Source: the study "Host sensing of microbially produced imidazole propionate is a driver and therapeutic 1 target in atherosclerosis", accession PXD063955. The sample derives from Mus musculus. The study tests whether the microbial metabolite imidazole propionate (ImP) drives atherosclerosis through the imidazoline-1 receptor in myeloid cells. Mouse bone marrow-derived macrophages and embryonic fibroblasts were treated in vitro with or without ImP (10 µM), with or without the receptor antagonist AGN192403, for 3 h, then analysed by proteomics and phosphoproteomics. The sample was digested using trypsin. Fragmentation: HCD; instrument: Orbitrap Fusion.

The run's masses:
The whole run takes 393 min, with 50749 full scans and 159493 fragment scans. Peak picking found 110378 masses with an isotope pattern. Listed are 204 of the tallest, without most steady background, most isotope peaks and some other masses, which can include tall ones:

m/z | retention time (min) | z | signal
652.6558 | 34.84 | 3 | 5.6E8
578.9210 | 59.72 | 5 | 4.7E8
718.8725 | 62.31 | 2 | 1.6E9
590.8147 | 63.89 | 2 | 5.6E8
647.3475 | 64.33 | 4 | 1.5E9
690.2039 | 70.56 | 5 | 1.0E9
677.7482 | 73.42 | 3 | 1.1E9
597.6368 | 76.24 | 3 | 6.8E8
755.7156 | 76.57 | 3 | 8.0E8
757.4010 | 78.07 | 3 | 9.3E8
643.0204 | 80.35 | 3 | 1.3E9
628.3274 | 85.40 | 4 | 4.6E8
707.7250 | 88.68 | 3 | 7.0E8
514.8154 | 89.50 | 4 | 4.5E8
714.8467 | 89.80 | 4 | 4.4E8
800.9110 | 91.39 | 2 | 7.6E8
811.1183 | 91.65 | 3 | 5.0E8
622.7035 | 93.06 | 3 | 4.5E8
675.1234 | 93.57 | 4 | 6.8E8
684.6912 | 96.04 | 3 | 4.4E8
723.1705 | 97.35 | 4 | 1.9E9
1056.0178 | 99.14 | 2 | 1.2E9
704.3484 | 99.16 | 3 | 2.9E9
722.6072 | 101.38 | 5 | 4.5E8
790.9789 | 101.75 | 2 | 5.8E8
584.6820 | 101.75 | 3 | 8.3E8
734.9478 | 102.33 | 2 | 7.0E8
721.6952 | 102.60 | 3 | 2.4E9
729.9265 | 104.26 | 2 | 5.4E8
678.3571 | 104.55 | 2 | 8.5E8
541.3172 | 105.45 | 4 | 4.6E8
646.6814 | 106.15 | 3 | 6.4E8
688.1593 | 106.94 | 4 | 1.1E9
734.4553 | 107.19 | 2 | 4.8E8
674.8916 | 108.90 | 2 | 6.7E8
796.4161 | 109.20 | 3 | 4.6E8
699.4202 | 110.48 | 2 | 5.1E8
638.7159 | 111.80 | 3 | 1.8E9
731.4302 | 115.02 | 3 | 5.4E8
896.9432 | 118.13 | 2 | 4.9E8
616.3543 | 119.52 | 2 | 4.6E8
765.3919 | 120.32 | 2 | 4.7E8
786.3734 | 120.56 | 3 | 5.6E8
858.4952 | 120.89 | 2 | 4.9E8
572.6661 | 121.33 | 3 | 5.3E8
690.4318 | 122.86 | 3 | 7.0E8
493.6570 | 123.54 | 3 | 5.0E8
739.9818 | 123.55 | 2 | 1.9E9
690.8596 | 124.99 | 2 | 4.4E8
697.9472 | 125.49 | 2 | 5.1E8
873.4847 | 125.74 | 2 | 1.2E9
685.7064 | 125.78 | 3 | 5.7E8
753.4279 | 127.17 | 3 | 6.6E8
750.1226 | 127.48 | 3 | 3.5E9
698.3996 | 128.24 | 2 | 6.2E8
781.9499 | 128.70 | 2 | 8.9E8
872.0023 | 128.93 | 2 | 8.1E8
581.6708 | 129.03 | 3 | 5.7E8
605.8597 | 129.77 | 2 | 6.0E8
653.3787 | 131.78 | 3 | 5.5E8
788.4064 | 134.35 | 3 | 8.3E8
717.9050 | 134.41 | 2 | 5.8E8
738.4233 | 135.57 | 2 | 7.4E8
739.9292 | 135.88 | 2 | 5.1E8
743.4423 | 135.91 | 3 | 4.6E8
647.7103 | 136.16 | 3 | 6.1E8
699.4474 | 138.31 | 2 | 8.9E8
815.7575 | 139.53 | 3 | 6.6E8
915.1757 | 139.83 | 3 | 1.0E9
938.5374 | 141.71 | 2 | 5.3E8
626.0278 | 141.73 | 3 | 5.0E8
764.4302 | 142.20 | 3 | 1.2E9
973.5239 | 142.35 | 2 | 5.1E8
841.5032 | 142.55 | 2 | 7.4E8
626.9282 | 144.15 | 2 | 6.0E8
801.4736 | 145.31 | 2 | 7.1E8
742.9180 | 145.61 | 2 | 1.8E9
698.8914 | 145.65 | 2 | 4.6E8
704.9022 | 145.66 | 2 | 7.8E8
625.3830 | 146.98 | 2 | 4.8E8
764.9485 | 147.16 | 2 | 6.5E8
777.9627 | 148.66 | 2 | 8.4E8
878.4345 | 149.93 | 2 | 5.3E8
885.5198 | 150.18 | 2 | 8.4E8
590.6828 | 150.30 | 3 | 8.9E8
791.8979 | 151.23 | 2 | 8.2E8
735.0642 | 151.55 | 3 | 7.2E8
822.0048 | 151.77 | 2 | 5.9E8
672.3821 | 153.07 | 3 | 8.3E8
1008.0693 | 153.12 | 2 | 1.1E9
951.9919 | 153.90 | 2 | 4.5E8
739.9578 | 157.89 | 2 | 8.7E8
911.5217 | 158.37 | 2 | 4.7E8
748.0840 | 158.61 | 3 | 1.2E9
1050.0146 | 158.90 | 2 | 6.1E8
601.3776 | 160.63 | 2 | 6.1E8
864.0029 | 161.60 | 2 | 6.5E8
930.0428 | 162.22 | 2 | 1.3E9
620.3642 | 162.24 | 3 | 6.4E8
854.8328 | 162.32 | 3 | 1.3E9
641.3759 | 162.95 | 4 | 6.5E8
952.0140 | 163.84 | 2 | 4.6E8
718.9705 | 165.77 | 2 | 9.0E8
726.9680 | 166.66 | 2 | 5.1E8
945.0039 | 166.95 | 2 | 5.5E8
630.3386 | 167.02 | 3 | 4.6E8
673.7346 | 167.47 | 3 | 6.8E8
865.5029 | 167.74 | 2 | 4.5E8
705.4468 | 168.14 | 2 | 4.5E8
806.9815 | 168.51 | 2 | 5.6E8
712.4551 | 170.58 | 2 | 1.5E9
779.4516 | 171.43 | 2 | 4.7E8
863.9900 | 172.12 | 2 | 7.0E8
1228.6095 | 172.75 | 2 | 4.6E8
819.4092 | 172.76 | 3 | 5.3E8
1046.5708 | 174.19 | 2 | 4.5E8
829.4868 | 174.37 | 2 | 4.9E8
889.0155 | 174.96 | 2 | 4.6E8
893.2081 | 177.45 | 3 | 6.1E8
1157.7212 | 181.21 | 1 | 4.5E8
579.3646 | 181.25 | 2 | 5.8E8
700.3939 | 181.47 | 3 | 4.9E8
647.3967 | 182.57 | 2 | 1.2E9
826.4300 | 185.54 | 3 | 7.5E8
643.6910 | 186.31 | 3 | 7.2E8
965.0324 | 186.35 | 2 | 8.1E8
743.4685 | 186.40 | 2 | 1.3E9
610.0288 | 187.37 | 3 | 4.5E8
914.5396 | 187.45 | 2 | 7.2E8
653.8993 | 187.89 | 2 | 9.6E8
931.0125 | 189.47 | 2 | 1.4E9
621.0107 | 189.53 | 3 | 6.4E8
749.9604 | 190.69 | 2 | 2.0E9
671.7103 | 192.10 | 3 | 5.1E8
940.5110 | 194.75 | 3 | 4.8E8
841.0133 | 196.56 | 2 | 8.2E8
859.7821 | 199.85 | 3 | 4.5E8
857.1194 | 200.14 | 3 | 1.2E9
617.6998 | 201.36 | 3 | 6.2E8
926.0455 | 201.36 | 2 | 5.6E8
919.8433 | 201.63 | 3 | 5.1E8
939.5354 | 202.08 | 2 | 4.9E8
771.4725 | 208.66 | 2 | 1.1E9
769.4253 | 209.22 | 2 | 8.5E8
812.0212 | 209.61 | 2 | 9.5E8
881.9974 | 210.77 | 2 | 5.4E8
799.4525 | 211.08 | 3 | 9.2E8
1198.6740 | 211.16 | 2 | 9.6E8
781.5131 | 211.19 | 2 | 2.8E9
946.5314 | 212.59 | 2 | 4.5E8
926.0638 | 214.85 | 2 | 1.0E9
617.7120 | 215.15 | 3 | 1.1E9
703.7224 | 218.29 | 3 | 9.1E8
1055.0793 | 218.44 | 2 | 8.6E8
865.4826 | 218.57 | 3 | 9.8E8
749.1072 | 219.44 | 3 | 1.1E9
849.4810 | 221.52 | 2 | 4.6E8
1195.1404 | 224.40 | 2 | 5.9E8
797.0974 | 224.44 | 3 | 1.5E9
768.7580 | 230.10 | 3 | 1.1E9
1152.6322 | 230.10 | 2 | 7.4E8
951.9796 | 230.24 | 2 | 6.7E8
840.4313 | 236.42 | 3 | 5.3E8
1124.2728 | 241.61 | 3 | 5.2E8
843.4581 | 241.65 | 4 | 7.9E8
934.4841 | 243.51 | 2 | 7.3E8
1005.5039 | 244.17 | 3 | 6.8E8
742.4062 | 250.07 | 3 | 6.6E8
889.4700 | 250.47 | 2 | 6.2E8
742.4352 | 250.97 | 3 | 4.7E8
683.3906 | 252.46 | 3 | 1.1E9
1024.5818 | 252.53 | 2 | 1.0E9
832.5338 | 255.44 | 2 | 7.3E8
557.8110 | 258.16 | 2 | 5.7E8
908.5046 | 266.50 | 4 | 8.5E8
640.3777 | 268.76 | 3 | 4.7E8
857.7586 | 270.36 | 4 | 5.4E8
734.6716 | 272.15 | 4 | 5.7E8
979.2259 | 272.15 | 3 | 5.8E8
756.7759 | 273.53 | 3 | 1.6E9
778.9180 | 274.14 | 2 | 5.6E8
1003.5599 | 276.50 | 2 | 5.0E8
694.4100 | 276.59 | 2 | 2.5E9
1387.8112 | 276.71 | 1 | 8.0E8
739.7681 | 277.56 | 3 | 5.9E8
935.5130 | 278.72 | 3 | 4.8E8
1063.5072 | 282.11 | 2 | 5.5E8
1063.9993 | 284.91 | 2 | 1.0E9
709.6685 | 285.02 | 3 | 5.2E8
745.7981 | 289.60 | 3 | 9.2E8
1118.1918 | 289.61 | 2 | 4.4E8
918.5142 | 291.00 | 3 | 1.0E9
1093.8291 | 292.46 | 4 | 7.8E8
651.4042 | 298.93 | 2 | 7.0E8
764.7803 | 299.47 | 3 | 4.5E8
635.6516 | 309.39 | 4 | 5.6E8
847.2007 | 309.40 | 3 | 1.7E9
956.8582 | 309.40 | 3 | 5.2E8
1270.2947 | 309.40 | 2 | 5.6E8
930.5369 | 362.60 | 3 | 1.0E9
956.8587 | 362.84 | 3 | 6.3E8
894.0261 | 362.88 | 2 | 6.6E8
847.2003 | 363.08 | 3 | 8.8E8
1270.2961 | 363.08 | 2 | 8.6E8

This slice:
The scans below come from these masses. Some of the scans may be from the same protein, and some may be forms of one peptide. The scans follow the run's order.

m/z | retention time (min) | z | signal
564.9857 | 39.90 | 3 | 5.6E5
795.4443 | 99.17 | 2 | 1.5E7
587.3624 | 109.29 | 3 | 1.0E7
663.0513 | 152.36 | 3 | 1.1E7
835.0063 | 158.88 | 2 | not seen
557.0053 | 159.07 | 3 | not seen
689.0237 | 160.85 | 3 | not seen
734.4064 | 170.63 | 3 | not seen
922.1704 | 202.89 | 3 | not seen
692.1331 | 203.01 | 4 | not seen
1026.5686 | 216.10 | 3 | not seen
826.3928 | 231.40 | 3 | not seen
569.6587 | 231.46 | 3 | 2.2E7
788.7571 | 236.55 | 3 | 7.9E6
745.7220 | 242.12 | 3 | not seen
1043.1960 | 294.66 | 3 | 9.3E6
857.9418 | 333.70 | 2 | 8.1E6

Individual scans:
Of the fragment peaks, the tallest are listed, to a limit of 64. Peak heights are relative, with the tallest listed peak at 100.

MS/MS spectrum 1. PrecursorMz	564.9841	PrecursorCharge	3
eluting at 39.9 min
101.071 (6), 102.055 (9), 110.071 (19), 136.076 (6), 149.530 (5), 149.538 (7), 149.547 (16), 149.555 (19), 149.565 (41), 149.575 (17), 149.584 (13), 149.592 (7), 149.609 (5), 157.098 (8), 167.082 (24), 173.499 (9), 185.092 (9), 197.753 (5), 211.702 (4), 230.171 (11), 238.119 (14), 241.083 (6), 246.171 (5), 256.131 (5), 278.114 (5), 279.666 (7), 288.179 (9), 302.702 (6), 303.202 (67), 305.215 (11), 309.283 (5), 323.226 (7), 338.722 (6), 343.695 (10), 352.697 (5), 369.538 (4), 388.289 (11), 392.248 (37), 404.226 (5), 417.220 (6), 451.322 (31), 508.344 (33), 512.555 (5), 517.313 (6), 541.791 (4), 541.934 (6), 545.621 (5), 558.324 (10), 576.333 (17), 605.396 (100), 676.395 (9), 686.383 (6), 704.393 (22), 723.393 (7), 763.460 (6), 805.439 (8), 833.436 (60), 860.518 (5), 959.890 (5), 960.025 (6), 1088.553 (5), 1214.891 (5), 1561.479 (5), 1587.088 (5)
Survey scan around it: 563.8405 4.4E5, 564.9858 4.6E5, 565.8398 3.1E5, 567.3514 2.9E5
Annotated peaks: 451.32: y1, 508.34: y2, 605.40: y3, 303.20: y3++, 338.72: y4++, 763.46: y5, 860.52: y6, 392.25: b1, 576.33: b3, 704.39: b4, 833.44: b5, 1088.55: b8, 558.32: b3-H2O, 686.38: b4-H2O, 676.40: a4, 805.44: a5, 157.10: int. PS-CO, 167.08: int. PS-H2O, 185.09: int. PS, 238.12: int. PSA-H2O, 256.13: int. PSA, 101.07: imm(Q), 102.06: imm(E), 305.22: tag ion
Ranking:
1. (tmtpro)-SPSQEPSAPGK(tmtpro) (high)
From: Eukaryotic translation initiation factor 3 subunit B (Eif3b, Q8JZQ9)

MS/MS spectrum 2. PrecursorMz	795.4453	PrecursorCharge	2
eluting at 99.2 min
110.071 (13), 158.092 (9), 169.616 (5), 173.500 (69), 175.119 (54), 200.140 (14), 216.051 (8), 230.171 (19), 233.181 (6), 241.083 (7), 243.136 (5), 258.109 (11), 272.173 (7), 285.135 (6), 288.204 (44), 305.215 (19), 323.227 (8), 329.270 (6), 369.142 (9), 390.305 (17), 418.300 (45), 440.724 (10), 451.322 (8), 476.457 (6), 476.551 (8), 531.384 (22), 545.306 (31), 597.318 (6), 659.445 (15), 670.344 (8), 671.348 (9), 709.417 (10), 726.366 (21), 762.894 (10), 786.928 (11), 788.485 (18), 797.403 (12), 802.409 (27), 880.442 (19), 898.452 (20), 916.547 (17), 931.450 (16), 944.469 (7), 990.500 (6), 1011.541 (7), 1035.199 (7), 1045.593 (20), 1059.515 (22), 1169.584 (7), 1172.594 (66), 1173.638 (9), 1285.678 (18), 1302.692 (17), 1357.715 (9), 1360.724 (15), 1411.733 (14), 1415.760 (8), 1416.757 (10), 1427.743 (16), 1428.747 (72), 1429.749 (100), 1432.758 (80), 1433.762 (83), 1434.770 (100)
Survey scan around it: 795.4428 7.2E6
Annotated peaks: 175.12: y1, 288.20: y2, 545.31: y4, 802.41: y6, 931.45: y7, 1059.52: y8, 1172.59: y9, 418.30: b1, 531.38: b2, 659.45: b3, 788.49: b4, 916.55: b5, 1045.59: b6, 1173.64: b7, 1302.69: b8, 158.09: y1-NH3, 390.31: a1, 786.93: precursor-NH3++, 305.22: tag ion
Ranking:
1. (tmtpro)-LLQEQEQELR (high)
From: Protein regulator of cytokinesis 1 (Prc1, Q99K43)

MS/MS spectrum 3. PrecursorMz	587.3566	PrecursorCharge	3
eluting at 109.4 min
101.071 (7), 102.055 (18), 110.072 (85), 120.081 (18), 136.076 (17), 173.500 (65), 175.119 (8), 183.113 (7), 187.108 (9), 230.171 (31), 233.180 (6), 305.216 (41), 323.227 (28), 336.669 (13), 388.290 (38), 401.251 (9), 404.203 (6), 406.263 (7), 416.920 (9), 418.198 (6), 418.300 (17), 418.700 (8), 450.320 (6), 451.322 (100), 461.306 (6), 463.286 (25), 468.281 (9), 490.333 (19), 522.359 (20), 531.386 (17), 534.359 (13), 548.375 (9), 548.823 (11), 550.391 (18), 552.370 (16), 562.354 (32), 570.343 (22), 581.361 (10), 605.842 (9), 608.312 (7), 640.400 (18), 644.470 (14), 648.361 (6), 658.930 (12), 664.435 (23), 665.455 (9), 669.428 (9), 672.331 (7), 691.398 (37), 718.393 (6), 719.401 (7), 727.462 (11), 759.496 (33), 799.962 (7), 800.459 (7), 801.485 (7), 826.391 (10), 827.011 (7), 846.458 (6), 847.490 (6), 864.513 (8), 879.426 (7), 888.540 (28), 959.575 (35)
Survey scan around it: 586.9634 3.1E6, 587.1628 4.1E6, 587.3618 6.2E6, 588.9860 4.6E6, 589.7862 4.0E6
Annotated peaks: 451.32: y1, 550.39: y2, 664.44: y3, 401.25: y4++, 418.30: b1, 531.39: b2, 644.47: b3, 759.50: b4, 888.54: b5, 959.58: b6, 548.82: b7++, 605.84: b8++, 581.36: precursor-H2O+++, 102.06: imm(E), 110.07: imm(H), 305.22: tag ion
Ranking:
1. (tmtpro)-IILDEAHNVK(tmtpro) (high)
From: Transcription termination factor 2 (Ttf2, Q5NC05)

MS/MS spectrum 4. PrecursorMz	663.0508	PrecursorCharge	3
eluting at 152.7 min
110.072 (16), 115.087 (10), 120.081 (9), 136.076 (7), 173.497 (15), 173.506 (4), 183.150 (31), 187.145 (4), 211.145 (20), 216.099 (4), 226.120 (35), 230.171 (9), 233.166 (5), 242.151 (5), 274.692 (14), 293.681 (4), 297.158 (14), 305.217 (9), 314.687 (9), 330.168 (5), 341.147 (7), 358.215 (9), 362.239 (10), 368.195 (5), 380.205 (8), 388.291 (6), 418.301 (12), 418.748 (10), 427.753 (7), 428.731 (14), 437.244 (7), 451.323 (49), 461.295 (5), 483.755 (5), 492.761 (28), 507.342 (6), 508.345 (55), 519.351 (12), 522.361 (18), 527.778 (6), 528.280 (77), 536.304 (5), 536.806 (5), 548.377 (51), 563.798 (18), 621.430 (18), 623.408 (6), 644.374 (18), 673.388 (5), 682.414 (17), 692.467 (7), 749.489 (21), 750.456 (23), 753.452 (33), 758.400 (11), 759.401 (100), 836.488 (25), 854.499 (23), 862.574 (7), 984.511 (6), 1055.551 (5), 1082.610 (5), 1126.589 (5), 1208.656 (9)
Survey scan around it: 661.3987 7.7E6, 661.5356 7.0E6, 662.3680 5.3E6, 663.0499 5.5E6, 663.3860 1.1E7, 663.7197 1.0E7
Annotated peaks: 451.32: y1, 548.38: y2, 274.69: y2++, 418.30: b1, 519.35: b2, 682.41: b3, 753.45: b4, 854.50: b5, 1082.61: b7, 644.37: y10-H2O++, 836.49: b5-H2O, 1208.66: b9-H2O, 330.17: int. TID, 136.08: imm(Y), 305.22: tag ion
Ranking:
1. (tmtpro)-LTYATIDGSVNPK(tmtpro) (high)
From: Transcription termination factor 2 (Ttf2, Q5NC05)

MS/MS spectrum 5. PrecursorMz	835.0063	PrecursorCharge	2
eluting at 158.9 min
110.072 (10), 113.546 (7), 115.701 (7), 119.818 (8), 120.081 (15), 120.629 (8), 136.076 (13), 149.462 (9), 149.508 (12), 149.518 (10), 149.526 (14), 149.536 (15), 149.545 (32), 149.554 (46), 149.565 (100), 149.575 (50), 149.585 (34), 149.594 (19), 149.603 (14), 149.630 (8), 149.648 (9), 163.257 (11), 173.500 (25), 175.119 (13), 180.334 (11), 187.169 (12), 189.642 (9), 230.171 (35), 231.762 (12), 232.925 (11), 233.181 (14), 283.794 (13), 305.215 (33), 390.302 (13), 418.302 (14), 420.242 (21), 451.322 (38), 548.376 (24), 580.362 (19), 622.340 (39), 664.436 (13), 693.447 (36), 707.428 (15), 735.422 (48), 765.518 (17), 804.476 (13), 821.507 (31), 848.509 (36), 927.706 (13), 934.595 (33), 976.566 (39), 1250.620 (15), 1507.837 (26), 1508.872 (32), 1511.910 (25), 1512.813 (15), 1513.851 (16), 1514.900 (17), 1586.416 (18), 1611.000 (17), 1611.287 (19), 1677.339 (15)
Annotated peaks: 451.32: y1, 580.36: y2, 693.45: y3, 821.51: y4, 934.60: y5, 420.24: b1, 622.34: b3, 735.42: b4, 848.51: b5, 976.57: b6, 804.48: y4-NH3, 707.43: a4, 305.22: tag ion
Ranking:
1. (tmtpro)-DTTILQLEK(tmtpro) (high)
From: Protein regulator of cytokinesis 1 (Prc1, Q99K43)

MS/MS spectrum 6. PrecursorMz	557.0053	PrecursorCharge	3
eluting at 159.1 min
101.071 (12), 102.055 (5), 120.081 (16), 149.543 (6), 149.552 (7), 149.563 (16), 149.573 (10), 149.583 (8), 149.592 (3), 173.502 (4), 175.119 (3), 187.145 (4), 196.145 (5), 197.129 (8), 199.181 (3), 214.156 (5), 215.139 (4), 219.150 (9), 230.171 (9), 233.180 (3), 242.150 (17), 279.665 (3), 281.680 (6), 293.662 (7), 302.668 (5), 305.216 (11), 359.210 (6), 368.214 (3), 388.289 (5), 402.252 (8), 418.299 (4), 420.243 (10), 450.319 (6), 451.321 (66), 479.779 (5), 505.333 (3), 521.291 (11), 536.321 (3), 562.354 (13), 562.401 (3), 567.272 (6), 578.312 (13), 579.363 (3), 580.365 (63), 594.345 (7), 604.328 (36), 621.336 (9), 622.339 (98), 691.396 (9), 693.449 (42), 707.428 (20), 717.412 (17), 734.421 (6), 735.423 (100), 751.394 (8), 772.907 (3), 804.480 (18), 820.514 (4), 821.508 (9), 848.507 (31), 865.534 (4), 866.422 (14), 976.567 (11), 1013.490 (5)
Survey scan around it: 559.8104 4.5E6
Same neutral mass as scan 5, in a different charge state and at about the same time. Recurring here: scan 5's b3, b4, b5, b6, y1, y2, y3 and y4.
Annotated peaks: 451.32: y1, 580.37: y2, 693.45: y3, 821.51: y4, 420.24: b1, 521.29: b2, 622.34: b3, 735.42: b4, 848.51: b5, 976.57: b6, 562.35: y2-H2O, 281.68: y2-H2O++, 804.48: y4-NH3, 402.25: y4-H2O++, 604.33: b3-H2O, 717.41: b4-H2O, 594.35: a3, 707.43: a4, 820.51: a5, 187.15: int. TI-CO, 197.13: int. TI-H2O, 214.16: int. LQ-CO, 215.14: int. TI, 242.15: int. LQ, 101.07: imm(Q), 102.06: imm(E), 305.22: tag ion
Ranking:
1. (tmtpro)-DTTILQLEK(tmtpro) (high)
From: Protein regulator of cytokinesis 1 (Prc1, Q99K43)

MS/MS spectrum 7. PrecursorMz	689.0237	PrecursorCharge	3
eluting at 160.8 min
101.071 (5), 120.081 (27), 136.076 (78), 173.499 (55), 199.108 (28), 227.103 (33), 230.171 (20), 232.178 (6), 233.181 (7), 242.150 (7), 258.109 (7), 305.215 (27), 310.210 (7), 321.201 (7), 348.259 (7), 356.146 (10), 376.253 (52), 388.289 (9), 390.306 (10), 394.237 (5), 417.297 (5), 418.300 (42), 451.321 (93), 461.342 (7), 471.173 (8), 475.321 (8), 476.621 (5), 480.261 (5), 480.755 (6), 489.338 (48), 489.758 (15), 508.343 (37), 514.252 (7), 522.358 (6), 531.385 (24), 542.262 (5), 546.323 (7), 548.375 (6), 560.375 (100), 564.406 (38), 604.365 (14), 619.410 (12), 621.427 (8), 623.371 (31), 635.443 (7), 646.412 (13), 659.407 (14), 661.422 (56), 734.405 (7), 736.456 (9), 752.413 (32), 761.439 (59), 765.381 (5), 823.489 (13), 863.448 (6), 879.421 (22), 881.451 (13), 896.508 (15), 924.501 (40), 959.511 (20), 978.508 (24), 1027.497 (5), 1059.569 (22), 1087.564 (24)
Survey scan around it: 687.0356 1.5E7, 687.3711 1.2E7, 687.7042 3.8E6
Annotated peaks: 451.32: y1, 508.34: y2, 623.37: y3, 752.41: y4, 881.45: y5, 978.51: y6, 489.76: y6++, 418.30: b1, 531.39: b2, 646.41: b3, 761.44: b4, 924.50: b5, 1087.56: b6, 734.41: y4-H2O, 863.45: y5-H2O, 480.76: y6-H2O++, 390.31: a1, 896.51: a5, 1059.57: a6, 199.11: int. PE-CO, 227.10: int. PE, 356.15: int. PEE, 471.17: int. PEED, 136.08: imm(Y), 305.22: tag ion
Ranking:
1. (tmtpro)-IIN(deam)DYYPEEDGK(tmtpro) (high)
From: Eukaryotic translation initiation factor 3 subunit B (Eif3b, Q8JZQ9)

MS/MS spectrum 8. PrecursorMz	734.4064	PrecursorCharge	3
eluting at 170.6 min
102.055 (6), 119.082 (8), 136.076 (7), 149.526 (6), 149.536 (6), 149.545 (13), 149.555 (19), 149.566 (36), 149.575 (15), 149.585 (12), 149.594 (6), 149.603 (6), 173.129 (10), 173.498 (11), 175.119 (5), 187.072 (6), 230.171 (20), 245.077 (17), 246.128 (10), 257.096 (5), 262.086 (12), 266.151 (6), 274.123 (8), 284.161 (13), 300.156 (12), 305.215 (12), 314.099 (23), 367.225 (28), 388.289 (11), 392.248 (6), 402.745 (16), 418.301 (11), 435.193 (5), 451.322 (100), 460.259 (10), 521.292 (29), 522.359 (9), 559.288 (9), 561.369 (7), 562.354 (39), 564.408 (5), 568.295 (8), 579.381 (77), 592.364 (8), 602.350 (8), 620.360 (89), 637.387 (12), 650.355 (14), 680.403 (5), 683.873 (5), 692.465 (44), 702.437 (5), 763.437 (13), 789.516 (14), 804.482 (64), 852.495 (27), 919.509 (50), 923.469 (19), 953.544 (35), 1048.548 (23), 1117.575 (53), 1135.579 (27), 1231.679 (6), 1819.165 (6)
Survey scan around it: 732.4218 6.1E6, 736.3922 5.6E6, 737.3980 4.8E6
Annotated peaks: 451.32: y1, 579.38: y2, 692.47: y3, 852.50: y4, 953.54: y5, 392.25: b1, 521.29: b2, 620.36: b3, 804.48: b5, 919.51: b6, 1048.55: b7, 1135.58: b8, 561.37: y2-H2O, 562.35: y2-NH3, 602.35: b3-H2O, 1117.58: b8-H2O, 592.36: a3, 187.07: int. AD, 245.08: int. DE, 246.13: int. C(cam)L-CO, 262.09: int. TC(cam), 274.12: int. C(cam)L, 300.16: int. LAD, 102.06: imm(E), 305.22: tag ion
Ranking:
1. (tmtpro)-SEVLADESITC(cam)LQK(tmtpro) (high)
From: Protein regulator of cytokinesis 1 (Prc1, Q99K43)

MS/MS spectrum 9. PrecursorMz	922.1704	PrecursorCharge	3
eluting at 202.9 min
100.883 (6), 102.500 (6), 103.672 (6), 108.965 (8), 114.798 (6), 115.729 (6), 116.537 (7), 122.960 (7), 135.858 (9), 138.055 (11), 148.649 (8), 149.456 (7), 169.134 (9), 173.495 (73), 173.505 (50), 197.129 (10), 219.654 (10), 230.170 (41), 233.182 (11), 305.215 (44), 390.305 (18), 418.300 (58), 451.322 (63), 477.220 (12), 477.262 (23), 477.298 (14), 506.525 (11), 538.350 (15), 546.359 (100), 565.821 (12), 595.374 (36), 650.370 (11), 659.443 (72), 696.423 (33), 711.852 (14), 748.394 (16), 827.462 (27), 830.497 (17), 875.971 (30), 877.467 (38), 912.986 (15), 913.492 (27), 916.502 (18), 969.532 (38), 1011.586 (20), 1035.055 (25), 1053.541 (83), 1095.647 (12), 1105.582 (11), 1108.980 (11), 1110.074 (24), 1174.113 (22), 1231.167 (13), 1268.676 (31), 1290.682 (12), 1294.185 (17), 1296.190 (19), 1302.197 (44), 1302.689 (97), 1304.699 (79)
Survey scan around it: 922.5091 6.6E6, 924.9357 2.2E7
Annotated peaks: 451.32: y1, 538.35: y2, 595.37: y3, 696.42: y4, 827.46: y5, 1011.59: y7, 875.97: y13++, 1053.54: y16++, 1110.07: y17++, 1174.11: y18++, 418.30: b1, 546.36: b2, 659.44: b3, 650.37: b8++, 877.47: b12++, 912.99: b13++, 969.53: b14++, 1035.06: b15++, 1105.58: b17-NH3++, 390.31: a1, 916.50: precursor-NH3+++, 169.13: int. PV-CO, 197.13: int. PV, 305.22: tag ion, 913.49: b13++ 13C
Ranking:
1. (tmtpro)-LQIPEEEREPVEAIMTGSK(tmtpro) (high)
From: Protein regulator of cytokinesis 1 (Prc1, Q99K43)

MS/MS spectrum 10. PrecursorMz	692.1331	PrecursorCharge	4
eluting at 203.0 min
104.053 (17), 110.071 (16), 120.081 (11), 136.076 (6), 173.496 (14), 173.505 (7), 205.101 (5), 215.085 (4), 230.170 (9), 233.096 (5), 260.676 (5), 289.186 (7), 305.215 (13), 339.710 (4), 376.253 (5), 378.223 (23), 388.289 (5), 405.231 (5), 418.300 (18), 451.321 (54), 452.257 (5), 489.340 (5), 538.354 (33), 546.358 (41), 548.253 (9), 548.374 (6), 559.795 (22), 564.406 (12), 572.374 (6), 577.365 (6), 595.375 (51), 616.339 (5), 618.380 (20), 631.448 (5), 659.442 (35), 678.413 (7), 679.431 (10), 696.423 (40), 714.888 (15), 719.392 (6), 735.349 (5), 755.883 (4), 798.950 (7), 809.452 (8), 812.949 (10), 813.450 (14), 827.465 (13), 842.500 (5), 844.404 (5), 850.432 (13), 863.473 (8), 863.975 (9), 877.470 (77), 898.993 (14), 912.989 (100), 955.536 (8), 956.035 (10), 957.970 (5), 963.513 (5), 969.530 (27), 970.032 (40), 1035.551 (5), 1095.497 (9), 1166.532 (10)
Annotated peaks: 451.32: y1, 538.35: y2, 595.38: y3, 696.42: y4, 827.47: y5, 418.30: b1, 546.36: b2, 659.44: b3, 714.89: b9++, 812.95: b11++, 877.47: b12++, 912.99: b13++, 969.53: b14++, 260.68: y2-H2O++, 577.37: y3-H2O, 289.19: y3-H2O++, 678.41: y4-H2O, 339.71: y4-H2O++, 809.45: y5-H2O, 405.23: y5-H2O++, 631.45: a3, 205.10: int. MT-CO, 215.09: int. MT-H2O, 233.10: int. MT, 104.05: imm(M), 305.22: tag ion, 813.45: b11++ 13C, 970.03: b14++ 13C
Ranking:
1. (tmtpro)-LQIPEEEREPVEAIMTGSK(tmtpro) at M+1 (high)
From: Protein regulator of cytokinesis 1 (Prc1, Q99K43)

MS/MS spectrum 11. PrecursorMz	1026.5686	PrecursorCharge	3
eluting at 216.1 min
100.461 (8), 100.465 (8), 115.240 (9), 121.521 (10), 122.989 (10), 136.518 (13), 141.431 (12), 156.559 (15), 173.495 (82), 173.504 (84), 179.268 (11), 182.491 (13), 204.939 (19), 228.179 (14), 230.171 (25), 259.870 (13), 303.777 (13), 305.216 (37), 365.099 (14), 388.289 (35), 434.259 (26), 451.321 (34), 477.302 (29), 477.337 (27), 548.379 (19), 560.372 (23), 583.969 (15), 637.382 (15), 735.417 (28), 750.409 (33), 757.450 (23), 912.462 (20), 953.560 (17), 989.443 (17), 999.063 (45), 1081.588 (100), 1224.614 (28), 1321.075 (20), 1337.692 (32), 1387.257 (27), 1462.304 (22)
Annotated peaks: 451.32: y1, 1081.59: y6, 757.45: y7++, 434.26: b1, 735.42: b4, 1224.61: b8, 1337.69: b9, 999.06: b12++, 305.22: tag ion
Ranking:
1. (tmtpro)-ELSTLC(cam)SELQVK(tmtpro)PFQEEK(tmtpro) (fairly high)
From: Protein regulator of cytokinesis 1 (Prc1, Q99K43)

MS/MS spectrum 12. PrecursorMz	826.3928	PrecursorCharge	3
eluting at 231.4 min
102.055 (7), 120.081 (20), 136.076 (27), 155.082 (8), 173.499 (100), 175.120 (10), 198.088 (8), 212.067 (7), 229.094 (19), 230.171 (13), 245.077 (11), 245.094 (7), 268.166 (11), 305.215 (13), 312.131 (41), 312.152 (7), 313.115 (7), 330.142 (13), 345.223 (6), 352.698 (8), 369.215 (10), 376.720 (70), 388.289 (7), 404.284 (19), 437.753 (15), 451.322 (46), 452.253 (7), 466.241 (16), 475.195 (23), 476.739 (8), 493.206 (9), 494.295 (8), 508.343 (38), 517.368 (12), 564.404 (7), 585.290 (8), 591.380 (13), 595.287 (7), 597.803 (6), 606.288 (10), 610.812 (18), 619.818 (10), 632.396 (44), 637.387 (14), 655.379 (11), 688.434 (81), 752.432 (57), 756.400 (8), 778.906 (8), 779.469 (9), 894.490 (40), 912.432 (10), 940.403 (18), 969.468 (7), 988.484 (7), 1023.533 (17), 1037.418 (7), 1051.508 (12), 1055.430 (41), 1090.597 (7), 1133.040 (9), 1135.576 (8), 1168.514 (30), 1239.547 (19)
Annotated peaks: 175.12: y1, 466.24: y4, 595.29: y5, 940.40: y8, 1055.43: y9, 1168.51: y10, 1239.55: y11, 404.28: b1, 517.37: b2, 632.40: b3, 779.47: b4, 894.49: b5, 1023.53: b6, 1037.42: y9-H2O, 102.06: imm(E), 120.08: imm(F), 305.22: tag ion
Ranking:
1. (tmtpro)-VIDFDENTALDDTEEGSFR (high)
From: Reticulocalbin-2 (Rcn2, Q8BP92)

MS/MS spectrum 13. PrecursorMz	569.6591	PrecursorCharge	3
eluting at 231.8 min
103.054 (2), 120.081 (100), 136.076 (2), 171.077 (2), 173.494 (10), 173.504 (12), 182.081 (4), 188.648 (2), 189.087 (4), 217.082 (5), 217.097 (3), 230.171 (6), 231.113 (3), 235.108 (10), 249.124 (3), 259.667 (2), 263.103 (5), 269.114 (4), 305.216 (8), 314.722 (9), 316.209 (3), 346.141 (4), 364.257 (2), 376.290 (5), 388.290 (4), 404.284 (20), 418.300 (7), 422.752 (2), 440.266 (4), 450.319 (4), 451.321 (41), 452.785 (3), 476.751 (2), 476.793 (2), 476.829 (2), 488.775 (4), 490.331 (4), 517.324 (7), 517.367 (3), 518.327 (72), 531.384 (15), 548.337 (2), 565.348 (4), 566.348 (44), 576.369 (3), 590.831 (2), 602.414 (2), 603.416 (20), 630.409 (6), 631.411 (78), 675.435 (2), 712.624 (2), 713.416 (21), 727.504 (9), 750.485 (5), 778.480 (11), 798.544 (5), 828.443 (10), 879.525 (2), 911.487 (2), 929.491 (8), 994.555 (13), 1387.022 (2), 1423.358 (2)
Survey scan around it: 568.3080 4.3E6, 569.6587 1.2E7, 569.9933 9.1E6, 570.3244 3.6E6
Annotated peaks: 451.32: y1, 566.35: y2, 713.42: y3, 828.44: y4, 929.49: y5, 404.28: b1, 518.33: b2, 631.41: b3, 778.48: b4, 879.53: b5, 994.56: b6, 548.34: y2-H2O, 911.49: y5-H2O, 376.29: a1, 490.33: a2, 603.42: a3, 750.49: a4, 189.09: int. TD-CO, 217.08: int. TD, 231.11: int. FT-H2O, 235.11: int. DF-CO, 249.12: int. FT, 263.10: int. DF, 120.08: imm(F), 305.22: tag ion
Ranking:
1. (tmtpro)-VNLFTDFDK(tmtpro) (high)
From: Eukaryotic translation initiation factor 3 subunit B (Eif3b, Q8JZQ9)

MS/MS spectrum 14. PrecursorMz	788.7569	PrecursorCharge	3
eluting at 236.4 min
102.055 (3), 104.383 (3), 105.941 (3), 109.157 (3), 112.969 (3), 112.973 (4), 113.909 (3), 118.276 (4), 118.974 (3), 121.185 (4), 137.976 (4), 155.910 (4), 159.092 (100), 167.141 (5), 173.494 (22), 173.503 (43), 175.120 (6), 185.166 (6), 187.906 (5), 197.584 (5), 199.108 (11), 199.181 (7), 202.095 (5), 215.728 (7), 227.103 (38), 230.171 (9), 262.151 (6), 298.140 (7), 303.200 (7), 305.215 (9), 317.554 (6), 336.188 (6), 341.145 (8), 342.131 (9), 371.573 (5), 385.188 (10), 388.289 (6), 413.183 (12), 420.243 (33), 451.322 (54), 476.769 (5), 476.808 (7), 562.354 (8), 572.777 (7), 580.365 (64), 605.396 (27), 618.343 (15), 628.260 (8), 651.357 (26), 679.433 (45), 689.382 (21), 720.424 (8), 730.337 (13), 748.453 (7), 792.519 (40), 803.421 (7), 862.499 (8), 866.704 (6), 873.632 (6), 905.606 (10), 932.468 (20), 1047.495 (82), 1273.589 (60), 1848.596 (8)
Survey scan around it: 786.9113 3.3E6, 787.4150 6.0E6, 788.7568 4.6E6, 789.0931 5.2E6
Annotated peaks: 451.32: y1, 580.37: y2, 679.43: y3, 792.52: y4, 905.61: y5, 420.24: b1, 618.34: b3, 689.38: b4, 803.42: b5, 932.47: b6, 1047.50: b7, 1273.59: b9, 562.35: y2-H2O, 199.11: int. PT, 227.10: int. PE, 342.13: int. EDP, 413.18: int. PEW, 628.26: int. PTANED, 102.06: imm(E), 159.09: imm(W), 305.22: tag ion
Ranking:
1. (tmtpro)-DPTANEDPEWILVEK(tmtpro) (high)
From: Reticulocalbin-2 (Rcn2, Q8BP92)

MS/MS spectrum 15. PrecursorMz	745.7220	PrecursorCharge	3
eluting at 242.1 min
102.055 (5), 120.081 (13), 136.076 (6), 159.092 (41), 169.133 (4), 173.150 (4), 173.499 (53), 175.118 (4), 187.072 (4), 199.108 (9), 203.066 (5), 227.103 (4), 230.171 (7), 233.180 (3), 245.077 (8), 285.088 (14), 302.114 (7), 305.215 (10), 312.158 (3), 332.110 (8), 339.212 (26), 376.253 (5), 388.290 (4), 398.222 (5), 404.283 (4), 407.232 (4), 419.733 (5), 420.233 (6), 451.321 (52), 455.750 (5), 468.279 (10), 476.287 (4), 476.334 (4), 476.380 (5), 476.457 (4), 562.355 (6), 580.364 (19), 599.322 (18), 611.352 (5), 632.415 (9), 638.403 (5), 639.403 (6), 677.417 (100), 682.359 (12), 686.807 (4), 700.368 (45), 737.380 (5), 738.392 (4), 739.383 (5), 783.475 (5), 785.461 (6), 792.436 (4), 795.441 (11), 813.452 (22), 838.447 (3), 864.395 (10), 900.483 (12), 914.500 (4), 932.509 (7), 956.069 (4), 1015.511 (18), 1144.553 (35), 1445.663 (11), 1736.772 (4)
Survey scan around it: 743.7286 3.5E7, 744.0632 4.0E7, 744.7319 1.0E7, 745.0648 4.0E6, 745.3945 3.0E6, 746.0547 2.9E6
Annotated peaks: 451.32: y1, 580.36: y2, 677.42: y3, 339.21: y3++, 468.28: b1, 599.32: b2, 700.37: b3, 813.45: b4, 900.48: b5, 1015.51: b6, 1144.55: b7, 1445.66: b9, 562.36: y2-H2O, 682.36: b3-H2O, 795.44: b4-H2O, 785.46: a4, 199.11: int. PE-CO, 203.07: int. SD, 227.10: int. PE, 245.08: int. DE, 302.11: int. WD, 332.11: int. SDE, 102.06: imm(E), 136.08: imm(Y), 159.09: imm(W), 305.22: tag ion
Ranking:
1. (tmtpro)-YMTISDEWDIPEK(tmtpro) (high)
From: Eukaryotic translation initiation factor 3 subunit B (Eif3b, Q8JZQ9)

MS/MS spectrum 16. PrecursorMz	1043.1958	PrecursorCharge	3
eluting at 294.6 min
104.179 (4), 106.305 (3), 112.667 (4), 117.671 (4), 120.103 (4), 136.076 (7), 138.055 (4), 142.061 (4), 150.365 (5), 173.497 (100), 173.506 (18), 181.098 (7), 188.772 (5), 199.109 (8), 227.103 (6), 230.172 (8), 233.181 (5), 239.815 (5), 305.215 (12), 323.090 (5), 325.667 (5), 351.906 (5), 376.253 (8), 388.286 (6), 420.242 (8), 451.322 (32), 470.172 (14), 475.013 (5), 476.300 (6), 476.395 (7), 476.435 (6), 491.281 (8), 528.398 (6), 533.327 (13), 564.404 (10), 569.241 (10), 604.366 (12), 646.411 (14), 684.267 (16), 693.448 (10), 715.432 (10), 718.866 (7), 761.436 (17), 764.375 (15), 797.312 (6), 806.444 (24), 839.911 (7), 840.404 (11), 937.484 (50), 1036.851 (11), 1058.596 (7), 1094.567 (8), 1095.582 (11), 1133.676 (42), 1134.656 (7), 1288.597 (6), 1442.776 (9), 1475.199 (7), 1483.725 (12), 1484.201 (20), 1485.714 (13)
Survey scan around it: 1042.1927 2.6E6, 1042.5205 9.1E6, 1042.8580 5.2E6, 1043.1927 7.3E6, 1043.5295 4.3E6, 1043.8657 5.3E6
Annotated peaks: 451.32: y1, 564.40: y2, 693.45: y3, 1133.68: y7, 420.24: b1, 533.33: b2, 646.41: b3, 806.44: b4, 937.48: b5, 470.17: int. PPC(cam)D, 569.24: int. PPC(cam)DV, 684.27: int. PPC(cam)DVD, 305.22: tag ion
Ranking:
1. (tmtpro)-DILC(cam)MPPC(cam)DVDSTSVPTLEELK(tmtpro) (fairly high)
From: Protein regulator of cytokinesis 1 (Prc1, Q99K43)

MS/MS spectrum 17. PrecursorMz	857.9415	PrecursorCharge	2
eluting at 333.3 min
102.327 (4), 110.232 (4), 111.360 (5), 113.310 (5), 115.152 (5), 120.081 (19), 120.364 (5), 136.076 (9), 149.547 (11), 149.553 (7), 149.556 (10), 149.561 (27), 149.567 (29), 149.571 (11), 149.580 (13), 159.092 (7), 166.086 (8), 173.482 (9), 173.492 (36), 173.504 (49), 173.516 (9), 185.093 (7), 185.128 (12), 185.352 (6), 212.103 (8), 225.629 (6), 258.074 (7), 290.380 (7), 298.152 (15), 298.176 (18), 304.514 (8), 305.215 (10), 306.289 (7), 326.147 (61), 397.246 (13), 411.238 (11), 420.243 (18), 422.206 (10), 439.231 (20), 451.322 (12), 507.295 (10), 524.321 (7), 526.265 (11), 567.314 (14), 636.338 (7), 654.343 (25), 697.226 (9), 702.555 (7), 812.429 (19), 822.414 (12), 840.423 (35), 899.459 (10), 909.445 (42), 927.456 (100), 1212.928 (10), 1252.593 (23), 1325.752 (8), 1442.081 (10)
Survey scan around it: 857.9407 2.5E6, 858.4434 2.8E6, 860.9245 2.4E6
Annotated peaks: 166.09: y1, 420.24: b1, 567.31: b2, 654.34: b3, 840.42: b4, 927.46: b5, 1252.59: b9, 636.34: b3-H2O, 822.41: b4-H2O, 909.45: b5-H2O, 812.43: a4, 899.46: a5, 212.10: int. PGG, 326.15: int. PGGN, 439.23: int. PGGNI, 120.08: imm(F), 159.09: imm(W), 305.22: tag ion
Ranking:
1. (tmtpro)-DFSWSPGGNIIAF (high)
From: Eukaryotic translation initiation factor 3 subunit B (Eif3b, Q8JZQ9)

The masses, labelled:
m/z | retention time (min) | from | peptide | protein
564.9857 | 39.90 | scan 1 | (tmtpro)-SPSQEPSAPGK(tmtpro) | Eif3b
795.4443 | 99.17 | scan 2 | (tmtpro)-LLQEQEQELR | Prc1
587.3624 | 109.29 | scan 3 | (tmtpro)-IILDEAHNVK(tmtpro) | Ttf2
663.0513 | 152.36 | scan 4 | (tmtpro)-LTYATIDGSVNPK(tmtpro) | Ttf2
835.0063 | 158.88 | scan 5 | (tmtpro)-DTTILQLEK(tmtpro) | Prc1
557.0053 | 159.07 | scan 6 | (tmtpro)-DTTILQLEK(tmtpro) | Prc1
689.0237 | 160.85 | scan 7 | (tmtpro)-IIN(deam)DYYPEEDGK(tmtpro) | Eif3b
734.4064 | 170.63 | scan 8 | (tmtpro)-SEVLADESITC(cam)LQK(tmtpro) | Prc1
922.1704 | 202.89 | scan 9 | (tmtpro)-LQIPEEEREPVEAIMTGSK(tmtpro) | Prc1
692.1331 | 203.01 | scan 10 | (tmtpro)-LQIPEEEREPVEAIMTGSK(tmtpro) at M+1 | Prc1
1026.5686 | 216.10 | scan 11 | (tmtpro)-ELSTLC(cam)SELQVK(tmtpro)PFQEEK(tmtpro) | Prc1
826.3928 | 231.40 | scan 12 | (tmtpro)-VIDFDENTALDDTEEGSFR | Rcn2
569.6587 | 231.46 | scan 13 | (tmtpro)-VNLFTDFDK(tmtpro) | Eif3b
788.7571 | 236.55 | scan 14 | (tmtpro)-DPTANEDPEWILVEK(tmtpro) | Rcn2
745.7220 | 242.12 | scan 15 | (tmtpro)-YMTISDEWDIPEK(tmtpro) | Eif3b
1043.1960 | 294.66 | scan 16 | (tmtpro)-DILC(cam)MPPC(cam)DVDSTSVPTLEELK(tmtpro) | Prc1
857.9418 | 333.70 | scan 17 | (tmtpro)-DFSWSPGGNIIAF | Eif3b

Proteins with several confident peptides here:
- Scans 1, 7, 13, 15 and 17: 5 peptides of Eukaryotic translation initiation factor 3 subunit B (Eif3b, Q8JZQ9). These scans cover residues 88-98, 206-217, 252-273 and 458-470 of its 803 residues.
- Scans 2, 5, 6, 8, 9, 10, 11 and 16: 6 peptides of Protein regulator of cytokinesis 1 (Prc1, Q99K43). These scans cover residues 4-17, 75-101, 123-154 and 250-268 of its 603 residues.
- Scans 3 and 4: 2 peptides of Transcription termination factor 2 (Ttf2, Q5NC05). These scans cover residues 710-719 and 1010-1022 of its 1138 residues.
- Scans 12 and 14: 2 peptides of Reticulocalbin-2 (Rcn2, Q8BP92). These scans cover residues 133-151 and 221-235 of its 320 residues.